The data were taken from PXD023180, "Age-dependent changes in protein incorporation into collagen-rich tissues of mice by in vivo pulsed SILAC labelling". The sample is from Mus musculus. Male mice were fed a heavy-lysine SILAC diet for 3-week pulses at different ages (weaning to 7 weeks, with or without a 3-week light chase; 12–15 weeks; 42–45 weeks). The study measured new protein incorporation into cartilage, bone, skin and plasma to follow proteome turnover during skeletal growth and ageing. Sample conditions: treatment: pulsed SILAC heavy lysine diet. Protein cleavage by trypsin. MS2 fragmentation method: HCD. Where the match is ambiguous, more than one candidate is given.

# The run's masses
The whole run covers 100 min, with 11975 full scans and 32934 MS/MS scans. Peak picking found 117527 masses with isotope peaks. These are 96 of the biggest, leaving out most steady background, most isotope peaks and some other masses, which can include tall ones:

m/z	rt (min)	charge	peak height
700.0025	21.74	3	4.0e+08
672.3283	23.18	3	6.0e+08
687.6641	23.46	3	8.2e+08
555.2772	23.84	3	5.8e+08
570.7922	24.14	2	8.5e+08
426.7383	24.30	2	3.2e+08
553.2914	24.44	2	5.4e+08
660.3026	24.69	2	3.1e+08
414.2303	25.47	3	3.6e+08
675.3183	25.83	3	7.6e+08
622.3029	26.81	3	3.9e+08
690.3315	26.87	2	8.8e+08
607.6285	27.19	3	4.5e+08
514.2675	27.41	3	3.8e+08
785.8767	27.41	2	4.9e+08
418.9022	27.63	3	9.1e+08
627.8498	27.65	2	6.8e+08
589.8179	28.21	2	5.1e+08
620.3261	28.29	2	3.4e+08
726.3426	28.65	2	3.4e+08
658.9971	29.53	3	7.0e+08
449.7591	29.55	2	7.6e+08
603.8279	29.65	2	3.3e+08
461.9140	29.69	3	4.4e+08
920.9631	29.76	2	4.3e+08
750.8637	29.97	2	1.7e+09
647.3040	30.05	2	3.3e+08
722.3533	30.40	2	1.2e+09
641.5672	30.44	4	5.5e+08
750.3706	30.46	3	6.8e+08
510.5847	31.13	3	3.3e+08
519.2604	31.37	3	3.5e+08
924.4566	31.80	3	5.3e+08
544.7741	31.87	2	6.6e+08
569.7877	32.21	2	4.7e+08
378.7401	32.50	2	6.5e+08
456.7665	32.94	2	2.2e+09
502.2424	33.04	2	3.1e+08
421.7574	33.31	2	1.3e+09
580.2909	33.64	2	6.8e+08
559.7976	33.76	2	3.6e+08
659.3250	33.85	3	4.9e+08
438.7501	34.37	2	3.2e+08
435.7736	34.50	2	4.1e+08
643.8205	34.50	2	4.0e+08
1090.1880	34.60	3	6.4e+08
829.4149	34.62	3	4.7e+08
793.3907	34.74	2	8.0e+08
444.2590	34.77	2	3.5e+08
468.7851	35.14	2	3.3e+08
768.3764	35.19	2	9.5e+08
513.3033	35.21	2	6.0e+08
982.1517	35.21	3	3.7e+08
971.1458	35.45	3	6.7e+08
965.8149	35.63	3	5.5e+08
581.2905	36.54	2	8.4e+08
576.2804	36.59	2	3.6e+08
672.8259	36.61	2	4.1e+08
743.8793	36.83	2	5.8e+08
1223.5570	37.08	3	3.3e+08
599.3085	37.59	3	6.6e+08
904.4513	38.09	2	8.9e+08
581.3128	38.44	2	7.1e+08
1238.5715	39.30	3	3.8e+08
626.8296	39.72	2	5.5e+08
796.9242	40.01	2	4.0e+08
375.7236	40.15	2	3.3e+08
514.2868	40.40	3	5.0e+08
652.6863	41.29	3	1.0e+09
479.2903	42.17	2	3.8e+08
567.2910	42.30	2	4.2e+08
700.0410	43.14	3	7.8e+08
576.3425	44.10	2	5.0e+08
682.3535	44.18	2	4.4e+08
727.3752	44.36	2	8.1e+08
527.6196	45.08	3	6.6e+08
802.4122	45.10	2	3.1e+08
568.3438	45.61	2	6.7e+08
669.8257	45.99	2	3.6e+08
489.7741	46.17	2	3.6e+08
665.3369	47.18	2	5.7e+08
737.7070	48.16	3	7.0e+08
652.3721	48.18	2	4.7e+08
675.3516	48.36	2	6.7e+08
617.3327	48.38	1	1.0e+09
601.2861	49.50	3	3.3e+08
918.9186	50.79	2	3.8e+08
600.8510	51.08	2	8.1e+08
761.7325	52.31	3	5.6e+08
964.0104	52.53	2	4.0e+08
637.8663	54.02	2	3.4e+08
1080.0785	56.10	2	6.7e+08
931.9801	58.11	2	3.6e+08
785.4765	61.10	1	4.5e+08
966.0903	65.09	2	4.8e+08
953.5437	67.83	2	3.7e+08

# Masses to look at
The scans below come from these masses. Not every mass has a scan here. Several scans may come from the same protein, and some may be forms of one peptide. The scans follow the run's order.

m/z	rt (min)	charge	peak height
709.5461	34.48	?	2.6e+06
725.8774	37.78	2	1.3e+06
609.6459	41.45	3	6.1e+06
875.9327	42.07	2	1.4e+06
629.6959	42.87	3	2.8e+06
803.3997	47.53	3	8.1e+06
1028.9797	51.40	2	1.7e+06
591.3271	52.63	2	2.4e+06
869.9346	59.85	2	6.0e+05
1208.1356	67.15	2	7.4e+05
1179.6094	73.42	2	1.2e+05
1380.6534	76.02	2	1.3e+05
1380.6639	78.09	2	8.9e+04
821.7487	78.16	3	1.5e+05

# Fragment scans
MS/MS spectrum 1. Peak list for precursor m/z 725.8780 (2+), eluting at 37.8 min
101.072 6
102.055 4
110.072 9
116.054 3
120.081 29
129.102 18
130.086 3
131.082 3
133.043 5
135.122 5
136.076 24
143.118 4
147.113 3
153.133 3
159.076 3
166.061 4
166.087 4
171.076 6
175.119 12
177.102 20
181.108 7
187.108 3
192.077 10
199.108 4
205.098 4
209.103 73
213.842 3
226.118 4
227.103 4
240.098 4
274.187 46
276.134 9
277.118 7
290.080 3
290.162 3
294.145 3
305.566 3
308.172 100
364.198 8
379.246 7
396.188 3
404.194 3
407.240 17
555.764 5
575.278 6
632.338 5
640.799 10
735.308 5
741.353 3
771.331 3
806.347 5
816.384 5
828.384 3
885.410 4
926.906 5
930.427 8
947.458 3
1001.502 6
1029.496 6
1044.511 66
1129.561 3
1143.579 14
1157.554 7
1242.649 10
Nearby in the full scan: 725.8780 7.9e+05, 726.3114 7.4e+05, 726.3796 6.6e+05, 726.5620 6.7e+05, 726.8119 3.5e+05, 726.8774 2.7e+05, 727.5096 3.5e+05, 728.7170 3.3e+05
Identified fragments: b3 = 308.172; b2 = 209.103; y9 = 1044.511; y2 = 274.187; b4 = 407.240; y10 = 1143.579; y1 = 175.119; y11 = 1242.649; Imm-H = 110.072; y8-NH3 = 930.427; a2 = 181.108; a4 = 379.246; y6 = 632.338; Imm-E = 102.055; y8 = 947.458; b3-H2O = 290.162
Call: AHVVPWETAADVR (99%)

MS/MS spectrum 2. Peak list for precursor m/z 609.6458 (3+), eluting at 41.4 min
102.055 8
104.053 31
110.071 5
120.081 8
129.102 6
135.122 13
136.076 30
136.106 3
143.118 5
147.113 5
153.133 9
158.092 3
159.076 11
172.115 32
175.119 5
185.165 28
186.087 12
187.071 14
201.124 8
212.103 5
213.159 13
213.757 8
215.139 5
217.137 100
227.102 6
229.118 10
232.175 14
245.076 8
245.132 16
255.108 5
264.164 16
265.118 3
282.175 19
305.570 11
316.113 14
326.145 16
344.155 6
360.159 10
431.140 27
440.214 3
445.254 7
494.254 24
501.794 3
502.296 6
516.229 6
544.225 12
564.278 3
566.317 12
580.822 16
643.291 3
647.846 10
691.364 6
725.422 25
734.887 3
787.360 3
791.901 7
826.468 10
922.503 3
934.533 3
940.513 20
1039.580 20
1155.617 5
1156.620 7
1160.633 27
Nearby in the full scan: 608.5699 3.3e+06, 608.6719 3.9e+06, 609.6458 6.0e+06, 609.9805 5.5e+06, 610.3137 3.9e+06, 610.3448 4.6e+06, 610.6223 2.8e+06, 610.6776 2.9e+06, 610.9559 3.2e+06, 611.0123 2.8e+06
Identified fragments: a2 = 217.137; Imm-M = 104.053; int. DAED = 431.140; y6 = 725.422; y4 = 494.254; y9 = 1039.580; y8 = 940.513; y2 = 282.175; b2 = 245.132; y2-H2O = 264.164; int. DAE = 316.113; y1-H2O = 135.122; b3 = 360.159; y7 = 826.468; y1 = 153.133; Imm-E = 102.055; y14 2+ = 791.901; y1-NH3 = 136.106; y8-H2O = 922.503
Call: MLDAEDIVNTPK[Label:13C(6)]PDEK[Label:13C(6)] (99%)

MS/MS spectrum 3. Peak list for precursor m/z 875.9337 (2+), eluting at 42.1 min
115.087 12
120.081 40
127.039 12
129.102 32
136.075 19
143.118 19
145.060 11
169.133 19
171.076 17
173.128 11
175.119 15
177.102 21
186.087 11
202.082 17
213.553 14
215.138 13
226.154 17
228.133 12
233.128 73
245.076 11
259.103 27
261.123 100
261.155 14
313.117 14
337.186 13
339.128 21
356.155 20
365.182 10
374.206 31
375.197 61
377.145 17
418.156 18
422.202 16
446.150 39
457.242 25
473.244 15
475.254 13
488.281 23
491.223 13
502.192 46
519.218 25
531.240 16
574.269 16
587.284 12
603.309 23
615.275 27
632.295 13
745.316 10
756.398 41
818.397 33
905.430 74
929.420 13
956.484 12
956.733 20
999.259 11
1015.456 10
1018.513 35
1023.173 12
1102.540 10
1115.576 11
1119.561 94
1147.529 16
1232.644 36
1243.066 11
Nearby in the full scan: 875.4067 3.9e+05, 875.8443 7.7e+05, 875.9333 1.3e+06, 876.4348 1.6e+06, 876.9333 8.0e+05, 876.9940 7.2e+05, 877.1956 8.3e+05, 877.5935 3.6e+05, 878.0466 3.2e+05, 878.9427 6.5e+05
Identified fragments: int. PY = 261.123; y10 = 1119.561; y8 = 905.430; int. PY-CO = 233.128; y3 = 375.197; b5-NH3 = 502.192; y11 = 1232.644; y9 = 1018.513; y7 = 818.397; y1-H2O = 129.102; int. PYI = 374.206; b6-NH3 = 615.275; b3 = 259.103; b5 = 519.218; y4 = 488.281; y5 = 603.309; b4-NH3 = 339.128; b4 = 356.155; Imm-Y = 136.075; int. SSQD = 418.156; y2 = 261.155; int. IT = 215.138; a5 = 491.223; int. PYIT = 475.254; int. IN = 228.133; b2 = 145.060; y10-NH3 = 1102.540
Call: SGNPYITLSSQDINNK (99%)

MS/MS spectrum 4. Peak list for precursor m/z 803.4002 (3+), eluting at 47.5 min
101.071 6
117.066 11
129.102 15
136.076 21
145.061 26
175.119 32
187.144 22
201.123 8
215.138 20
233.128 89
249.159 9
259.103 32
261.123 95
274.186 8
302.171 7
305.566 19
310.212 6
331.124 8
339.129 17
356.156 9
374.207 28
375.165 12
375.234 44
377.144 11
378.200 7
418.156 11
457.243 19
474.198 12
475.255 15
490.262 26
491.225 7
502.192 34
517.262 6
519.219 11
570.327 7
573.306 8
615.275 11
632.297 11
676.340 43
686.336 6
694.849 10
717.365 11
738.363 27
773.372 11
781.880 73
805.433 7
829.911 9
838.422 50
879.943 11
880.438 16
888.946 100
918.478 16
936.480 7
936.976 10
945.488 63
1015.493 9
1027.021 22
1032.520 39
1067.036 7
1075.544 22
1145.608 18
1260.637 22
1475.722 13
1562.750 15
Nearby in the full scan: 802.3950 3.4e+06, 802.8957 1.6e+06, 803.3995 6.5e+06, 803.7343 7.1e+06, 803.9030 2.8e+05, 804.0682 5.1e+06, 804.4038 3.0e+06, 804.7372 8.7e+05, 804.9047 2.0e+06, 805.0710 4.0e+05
Compared with scan 3, this peptide measures about 657.33 Da heavier. Shared peaks include that scan's b2, b3, b4 and b5. Moved by the same mass: that scan's y2 to 918.478 (y7 here), y3 to 1032.520 (y8 here), y4 to 1145.608 (y9 here), y5 to 1260.637 (y10 here), y7 to 1475.722 (y12 here).
Identified fragments: y15 2+ = 888.946; int. PY = 261.123; int. PY-CO = 233.128; y13 2+ = 781.880; y16 2+ = 945.488; y14 2+ = 838.422; y3 = 375.234; y5 = 676.340; y8 = 1032.520; b5-NH3 = 502.192; y1 = 175.119; b3 = 259.103; int. PYI = 374.207; y12 2+ = 738.363; y4 = 490.262; b2 = 145.061; y10 = 1260.637; y17 2+ = 1027.021; int. IT-CO = 187.144; y18 2+ = 1075.544; Imm-Y = 136.076; int. IT = 215.138; y9 = 1145.608; b4-NH3 = 339.129; y15-NH3 2+ = 880.438; y7 = 918.478; y13 = 1562.750; int. PYIT = 475.255; y12 = 1475.722; int. NPY = 375.165; y18 3+ = 717.365; y15-H2O 2+ = 879.943; b6-NH3 = 615.275; y13-NH3 2+ = 773.372; b6 = 632.297; int. SSQD = 418.156; a2 = 117.066; b5 = 519.219; y11 2+ = 694.849; y16-NH3 2+ = 936.976; b4 = 356.156; y8-NH3 = 1015.493; y14-NH3 2+ = 829.911; int. LS = 201.123; int. SQD = 331.124; y2 = 274.186; y9 2+ = 573.306; a5 = 491.225; int. YIT = 378.200; y16-H2O 2+ = 936.480; int. TLS = 302.171; y18-NH3 2+ = 1067.036; y11-NH3 2+ = 686.336; Imm-Q = 101.071
Call: SGNPYITLSSQDINNKWDTVR (99%)

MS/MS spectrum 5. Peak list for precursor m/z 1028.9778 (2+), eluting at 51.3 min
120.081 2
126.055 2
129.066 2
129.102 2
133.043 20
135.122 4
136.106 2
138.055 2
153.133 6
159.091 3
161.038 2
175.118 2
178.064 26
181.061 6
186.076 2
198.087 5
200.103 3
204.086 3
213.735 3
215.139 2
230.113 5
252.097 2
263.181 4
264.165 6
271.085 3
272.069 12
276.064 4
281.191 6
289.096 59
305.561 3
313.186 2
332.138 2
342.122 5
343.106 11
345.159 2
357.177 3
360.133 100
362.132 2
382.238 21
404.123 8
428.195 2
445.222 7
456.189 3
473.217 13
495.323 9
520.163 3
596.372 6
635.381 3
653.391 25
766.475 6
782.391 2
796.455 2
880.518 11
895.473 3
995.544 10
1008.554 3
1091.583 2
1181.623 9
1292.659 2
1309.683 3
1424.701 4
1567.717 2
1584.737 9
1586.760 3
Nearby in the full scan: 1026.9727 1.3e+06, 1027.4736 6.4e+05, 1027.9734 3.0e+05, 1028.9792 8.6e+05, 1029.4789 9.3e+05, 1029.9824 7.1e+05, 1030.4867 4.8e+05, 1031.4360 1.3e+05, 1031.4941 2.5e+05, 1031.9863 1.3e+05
Identified fragments: b3 = 360.133; b2 = 289.096; y6 = 653.391; y3 = 382.238; a1 = 133.043; b4 = 473.217; b2-NH3 = 272.069; b3-NH3 = 343.106; y8 = 880.518; y9 = 995.544; y4 = 495.323; y10 = 1181.623; y13 = 1584.737; int. C[Carbamidomethyl]DQ = 404.123; a4 = 445.222; y5 = 596.372; y2 = 281.191; y7 = 766.475; y2-NH3 = 264.165; y1 = 153.133; b3-H2O = 342.122; int. TQ = 230.113; y1-H2O = 135.122; y12 = 1424.701; y2-H2O = 263.181; int. C[Carbamidomethyl]D = 276.064; y6-H2O = 635.381; b4-NH3 = 456.189; y11 = 1309.683; b2-H2O = 271.085; int. QA = 200.103; Imm-W = 159.091; y11-NH3 = 1292.659; y13-NH3 = 1567.717; a3 = 332.138; int. QAI = 313.186; int. AIC[Carbamidomethyl] = 345.159; y1-NH3 = 136.106; int. TL = 215.139
Call: C[Carbamidomethyl]QAIC[Carbamidomethyl]DQWDNLGTLTQK[Label:13C(6)] (99%)

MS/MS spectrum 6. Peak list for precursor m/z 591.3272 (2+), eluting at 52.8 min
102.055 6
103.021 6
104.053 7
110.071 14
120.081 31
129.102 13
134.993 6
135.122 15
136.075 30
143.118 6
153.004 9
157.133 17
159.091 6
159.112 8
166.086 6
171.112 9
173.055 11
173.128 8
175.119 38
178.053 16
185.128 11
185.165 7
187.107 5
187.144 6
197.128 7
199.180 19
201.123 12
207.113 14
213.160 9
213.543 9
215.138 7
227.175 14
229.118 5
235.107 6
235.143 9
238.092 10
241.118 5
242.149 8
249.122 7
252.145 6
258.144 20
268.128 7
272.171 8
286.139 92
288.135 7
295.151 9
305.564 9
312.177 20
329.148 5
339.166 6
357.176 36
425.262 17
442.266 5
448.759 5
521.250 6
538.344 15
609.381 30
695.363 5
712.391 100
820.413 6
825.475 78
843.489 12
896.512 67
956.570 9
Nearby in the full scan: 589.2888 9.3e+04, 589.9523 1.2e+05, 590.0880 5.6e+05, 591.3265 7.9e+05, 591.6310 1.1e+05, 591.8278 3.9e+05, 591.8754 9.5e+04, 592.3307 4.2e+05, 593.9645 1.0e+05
Identified fragments: y6 = 712.391; b3 = 286.139; y7 = 825.475; y8 = 896.512; y1 = 175.119; b4 = 357.176; y5 = 609.381; a3 = 258.144; y2 = 312.177; int. LI-CO = 199.180; y3 = 425.262; int. LA-CO = 157.133; y4 = 538.344; int. LI = 227.175; Imm-H = 110.071; b2 = 173.055; int. LA = 185.128; y2-NH3 = 295.151; int. GL = 171.112; int. GLA = 242.149; int. ALC = 288.135; b3-H2O = 268.128; b4-H2O = 339.166; int. GL-CO = 143.118; y6-NH3 = 695.363; y8 2+ = 448.759
Call: DGLALCALIHR (99%)

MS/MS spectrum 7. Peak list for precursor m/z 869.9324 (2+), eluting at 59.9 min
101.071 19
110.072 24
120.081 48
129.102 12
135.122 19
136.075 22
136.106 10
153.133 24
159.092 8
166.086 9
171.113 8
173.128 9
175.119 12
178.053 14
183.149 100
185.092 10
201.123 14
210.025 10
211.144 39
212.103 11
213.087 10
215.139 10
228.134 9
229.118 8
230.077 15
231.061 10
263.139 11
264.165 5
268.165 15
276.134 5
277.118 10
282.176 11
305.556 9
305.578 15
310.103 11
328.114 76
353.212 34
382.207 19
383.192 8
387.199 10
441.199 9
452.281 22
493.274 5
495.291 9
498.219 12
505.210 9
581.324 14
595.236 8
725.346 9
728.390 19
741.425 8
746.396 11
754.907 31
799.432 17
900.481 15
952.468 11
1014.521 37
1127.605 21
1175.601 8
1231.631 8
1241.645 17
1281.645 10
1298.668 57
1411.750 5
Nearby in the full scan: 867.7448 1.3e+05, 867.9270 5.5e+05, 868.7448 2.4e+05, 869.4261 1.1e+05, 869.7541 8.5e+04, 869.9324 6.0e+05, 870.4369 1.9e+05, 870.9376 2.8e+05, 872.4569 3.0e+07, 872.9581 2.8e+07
Identified fragments: int. PI-CO = 183.149; b3 = 328.114; y12 = 1298.668; Imm-F = 120.081; int. PI = 211.144; y9 = 1014.521; y3 = 353.212; y14 2+ = 754.907; y1 = 153.133; y4 = 452.281; y10 = 1127.605; y1-H2O = 135.122; int. PIGN = 382.207; y6 = 728.390; y11 = 1241.645; y7 = 799.432; int. PIG = 268.165; y8 = 900.481; y5 = 581.324; int. EV-CO = 201.123; b5 = 498.219; b3-H2O = 310.103; y2 = 282.176; y14-NH3 2+ = 746.396; int. FE = 277.118; y12-NH3 = 1281.645; int. DP-CO = 185.092; int. DP = 213.087; b2 = 231.061; y1-NH3 = 136.106; int. PIGNL = 495.291; b4 = 441.199; b7 = 725.346; int. NL = 228.134; int. DPIG = 383.192; b6-NH3 = 595.236; int. IG = 171.113; int. EV = 229.118; y13 = 1411.750; y2-H2O = 264.165
Call: DDPIGNLNTAFEVAEK[Label:13C(6)] (99%)

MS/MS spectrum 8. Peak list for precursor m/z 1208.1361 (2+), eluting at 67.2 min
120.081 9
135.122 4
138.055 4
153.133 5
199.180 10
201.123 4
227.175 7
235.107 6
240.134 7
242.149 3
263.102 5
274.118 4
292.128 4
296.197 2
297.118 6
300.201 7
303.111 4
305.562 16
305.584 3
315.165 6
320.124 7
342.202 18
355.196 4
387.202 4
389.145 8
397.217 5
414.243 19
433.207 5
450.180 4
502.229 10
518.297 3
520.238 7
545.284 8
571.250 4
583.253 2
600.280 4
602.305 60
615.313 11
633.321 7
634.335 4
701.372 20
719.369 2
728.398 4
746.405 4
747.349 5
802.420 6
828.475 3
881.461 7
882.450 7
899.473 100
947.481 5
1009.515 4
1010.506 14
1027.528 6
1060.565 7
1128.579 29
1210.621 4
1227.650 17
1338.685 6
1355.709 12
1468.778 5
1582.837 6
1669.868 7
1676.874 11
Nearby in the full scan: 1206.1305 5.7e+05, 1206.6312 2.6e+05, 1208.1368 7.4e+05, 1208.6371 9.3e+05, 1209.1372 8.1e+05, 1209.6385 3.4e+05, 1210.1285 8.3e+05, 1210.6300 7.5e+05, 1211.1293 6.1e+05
Identified fragments: y8 = 899.473; y5 = 602.305; y10 = 1128.579; y6 = 701.372; y3 = 414.243; b3 = 342.202; y11 = 1227.650; y9-NH3 = 1010.506; y12 = 1355.709; b6-H2O = 615.313; a2 = 199.180; Imm-F = 120.081; y4 = 545.284; b6 = 633.321; b2 = 227.175; y2 = 300.201; y15 = 1669.868; int. DFG = 320.124; b10 = 1060.565; y8-H2O = 881.461; y8-NH3 = 882.450; y12-NH3 = 1338.685; y9 = 1027.528; y14 = 1582.837; int. LSN = 315.165; y7 = 802.420; int. DF-CO = 235.107; y3-NH3 = 397.217; y13 = 1468.778; int. DF = 263.102; y1 = 153.133; int. LDFG = 433.207; b9 = 947.481; y9-H2O = 1009.515; b7-H2O = 728.398; y1-H2O = 135.122; int. SL = 201.123; int. FGS-H2O = 274.118; int. GMN = 303.111; int. FGS = 292.128; y11-NH3 = 1210.621; b7 = 746.405; int. PTVGMN = 600.280; int. GMNF = 450.180; int. PTVG = 355.196; int. LQ = 242.149
Call: LLDFGSLSNLQVTQPTVGMNFK[Label:13C(6)] (99%)

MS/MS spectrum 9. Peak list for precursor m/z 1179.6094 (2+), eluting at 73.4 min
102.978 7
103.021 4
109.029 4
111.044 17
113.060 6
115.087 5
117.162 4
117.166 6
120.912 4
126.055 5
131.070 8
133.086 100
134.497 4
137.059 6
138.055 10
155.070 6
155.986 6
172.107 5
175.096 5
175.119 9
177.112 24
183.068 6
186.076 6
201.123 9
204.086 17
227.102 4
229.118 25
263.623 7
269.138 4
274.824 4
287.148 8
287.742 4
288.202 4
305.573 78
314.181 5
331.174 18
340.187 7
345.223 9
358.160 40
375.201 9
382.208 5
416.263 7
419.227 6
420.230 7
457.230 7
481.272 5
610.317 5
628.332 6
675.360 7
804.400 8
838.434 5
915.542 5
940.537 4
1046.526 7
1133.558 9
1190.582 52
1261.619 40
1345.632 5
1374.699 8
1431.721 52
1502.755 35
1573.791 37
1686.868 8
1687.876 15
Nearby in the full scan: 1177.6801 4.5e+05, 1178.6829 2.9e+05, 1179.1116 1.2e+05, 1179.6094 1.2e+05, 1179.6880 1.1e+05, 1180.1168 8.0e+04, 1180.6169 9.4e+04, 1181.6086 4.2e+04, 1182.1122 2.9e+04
Identified fragments: y14 = 1431.721; y11 = 1190.582; b3 = 358.160; y12 = 1261.619; y16 = 1573.791; y15 = 1502.755; b2 = 229.118; y17 iso1 = 1687.876; y10 = 1133.558; y3 = 345.223; a2 = 201.123; y1 = 175.119; y7 = 804.400; y13 = 1374.699; y17 = 1686.868; b4 = 457.230; y6 = 675.360; y9 = 1046.526; y4 = 416.263; y2 = 288.202
Call: VEEVGRLAAGLAGSLEEQMAGLR picked at isotope +2 (90%)

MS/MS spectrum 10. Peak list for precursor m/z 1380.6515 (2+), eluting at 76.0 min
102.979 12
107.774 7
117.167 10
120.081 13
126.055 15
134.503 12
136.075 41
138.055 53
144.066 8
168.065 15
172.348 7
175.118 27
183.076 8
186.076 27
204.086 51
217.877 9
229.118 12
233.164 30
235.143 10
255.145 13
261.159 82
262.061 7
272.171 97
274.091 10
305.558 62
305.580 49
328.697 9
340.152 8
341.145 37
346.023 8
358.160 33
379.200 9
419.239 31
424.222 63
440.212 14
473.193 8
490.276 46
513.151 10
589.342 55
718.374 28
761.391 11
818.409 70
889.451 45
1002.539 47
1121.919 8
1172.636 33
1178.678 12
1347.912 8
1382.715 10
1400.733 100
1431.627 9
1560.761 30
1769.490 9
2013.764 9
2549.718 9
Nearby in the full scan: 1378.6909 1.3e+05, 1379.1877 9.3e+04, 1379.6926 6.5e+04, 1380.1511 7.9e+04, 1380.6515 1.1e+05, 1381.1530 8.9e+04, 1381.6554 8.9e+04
Identified fragments: y14 = 1400.733; y2 = 272.171; b2 = 261.159; y8 = 818.409; b3 = 424.222; y5 = 589.342; y10 = 1002.539; y4 = 490.276; y9 = 889.451; Imm-Y = 136.075; y12 = 1172.636; y3 = 419.239; a2 = 233.164; y15 = 1560.761; y1 = 175.118; y2-NH3 = 255.145; Imm-F = 120.081; y7 = 761.391; y14-H2O = 1382.715
Call: LFYVGDGANDFC[Carbamidomethyl]PMGLLAGGDVAFPR picked at isotope +1 (95%)

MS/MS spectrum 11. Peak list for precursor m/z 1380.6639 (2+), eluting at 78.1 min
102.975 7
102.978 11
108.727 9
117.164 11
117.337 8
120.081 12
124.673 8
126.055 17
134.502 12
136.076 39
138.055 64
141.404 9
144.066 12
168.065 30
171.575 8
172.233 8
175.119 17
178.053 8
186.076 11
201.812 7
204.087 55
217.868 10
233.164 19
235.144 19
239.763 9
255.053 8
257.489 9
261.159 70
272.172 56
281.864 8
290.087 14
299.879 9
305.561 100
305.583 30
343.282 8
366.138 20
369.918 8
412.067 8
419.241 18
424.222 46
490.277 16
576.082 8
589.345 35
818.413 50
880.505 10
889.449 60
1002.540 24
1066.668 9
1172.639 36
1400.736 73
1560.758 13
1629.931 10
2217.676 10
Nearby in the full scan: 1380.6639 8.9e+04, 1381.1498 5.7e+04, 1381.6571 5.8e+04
Identified fragments: y14 = 1400.736; b2 = 261.159; y9 = 889.449; y2 = 272.172; y8 = 818.413; b3 = 424.222; Imm-Y = 136.076; y12 = 1172.639; y5 = 589.345; y10 = 1002.540; a2 = 233.164; y3 = 419.241; y1 = 175.119; y4 = 490.277; y15 = 1560.758; Imm-F = 120.081
Call: LFYVGDGANDFC[Carbamidomethyl]PMGLLAGGDVAFPR picked at isotope +1 (85%)

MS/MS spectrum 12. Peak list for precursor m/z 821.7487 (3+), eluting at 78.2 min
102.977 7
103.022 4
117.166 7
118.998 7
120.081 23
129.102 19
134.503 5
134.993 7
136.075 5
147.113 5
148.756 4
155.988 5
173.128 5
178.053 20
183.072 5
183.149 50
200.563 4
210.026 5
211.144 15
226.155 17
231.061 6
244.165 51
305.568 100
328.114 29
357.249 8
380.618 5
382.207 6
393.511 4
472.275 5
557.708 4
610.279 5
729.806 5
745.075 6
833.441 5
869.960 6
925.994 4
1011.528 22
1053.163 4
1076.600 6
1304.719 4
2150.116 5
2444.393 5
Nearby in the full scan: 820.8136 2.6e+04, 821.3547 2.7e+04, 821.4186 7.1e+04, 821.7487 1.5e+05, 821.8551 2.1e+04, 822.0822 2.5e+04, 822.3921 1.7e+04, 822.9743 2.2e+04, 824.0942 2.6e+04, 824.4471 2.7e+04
Identified fragments: y2 = 244.165; b3 = 328.114; Imm-F = 120.081; y18 2+ = 1011.528; y1-H2O = 129.102; y2-H2O = 226.155; y3 = 357.249; y9 = 1076.600; int. PIGN = 382.207; b2 = 231.061; y1 = 147.113; Imm-Y = 136.075; y4 = 472.275; y16 2+ = 925.994; y11 = 1304.719
Call: DDPIGNLNTAFEVAEKYLDIPK picked at isotope +1 (60%) / DDPIGN[Deamidated]LNTAFEVAEKYLDIPK (20%) / DDPIGNLN[Deamidated]TAFEVAEKYLDIPK (10%)
The extra dalton could be deamidation or an isotope peak.

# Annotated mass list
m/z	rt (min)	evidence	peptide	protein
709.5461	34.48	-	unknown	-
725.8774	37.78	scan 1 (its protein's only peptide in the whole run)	AHVVPWETAADVR	Phospho1 (rests on one peptide)
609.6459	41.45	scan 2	MLDAEDIVNTPK[Label:13C(6)]PDEK[Label:13C(6)]	Actn3
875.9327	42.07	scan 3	SGNPYITLSSQDINNK	Actn3
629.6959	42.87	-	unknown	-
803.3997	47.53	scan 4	SGNPYITLSSQDINNKWDTVR	Actn3
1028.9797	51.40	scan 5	C[Carbamidomethyl]QAIC[Carbamidomethyl]DQWDNLGTLTQK[Label:13C(6)]	Actn3
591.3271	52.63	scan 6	DGLALCALIHR	Actn3
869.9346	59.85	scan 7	DDPIGNLNTAFEVAEK[Label:13C(6)]	Actn3
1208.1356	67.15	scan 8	LLDFGSLSNLQVTQPTVGMNFK[Label:13C(6)]	Rps17
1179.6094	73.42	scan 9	VEEVGRLAAGLAGSLEEQMAGLR picked at isotope +2	Actn3
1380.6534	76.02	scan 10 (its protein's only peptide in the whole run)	LFYVGDGANDFC[Carbamidomethyl]PMGLLAGGDVAFPR picked at isotope +1	Phospho1 (rests on one peptide)
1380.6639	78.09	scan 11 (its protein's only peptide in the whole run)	LFYVGDGANDFC[Carbamidomethyl]PMGLLAGGDVAFPR picked at isotope +1	Phospho1 (rests on one peptide)
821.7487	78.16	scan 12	DDPIGNLNTAFEVAEKYLDIPK picked at isotope +1 (uncertain)	Actn3

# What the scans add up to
- Scans 1, 10 and 11: 2 peptides of Phosphoethanolamine/phosphocholine phosphatase (Phospho1, Q8R2H9). These scans cover residues 198-223 and 245-257 of its 267 residues.
- Scans 2, 3, 4, 5, 6, 7, 9 and 12: 8 peptides of Alpha-actinin-3 (Actn3, O88990). These scans cover residues 188-198, 212-249, 489-505, 601-621 and 663-685 of its 900 residues.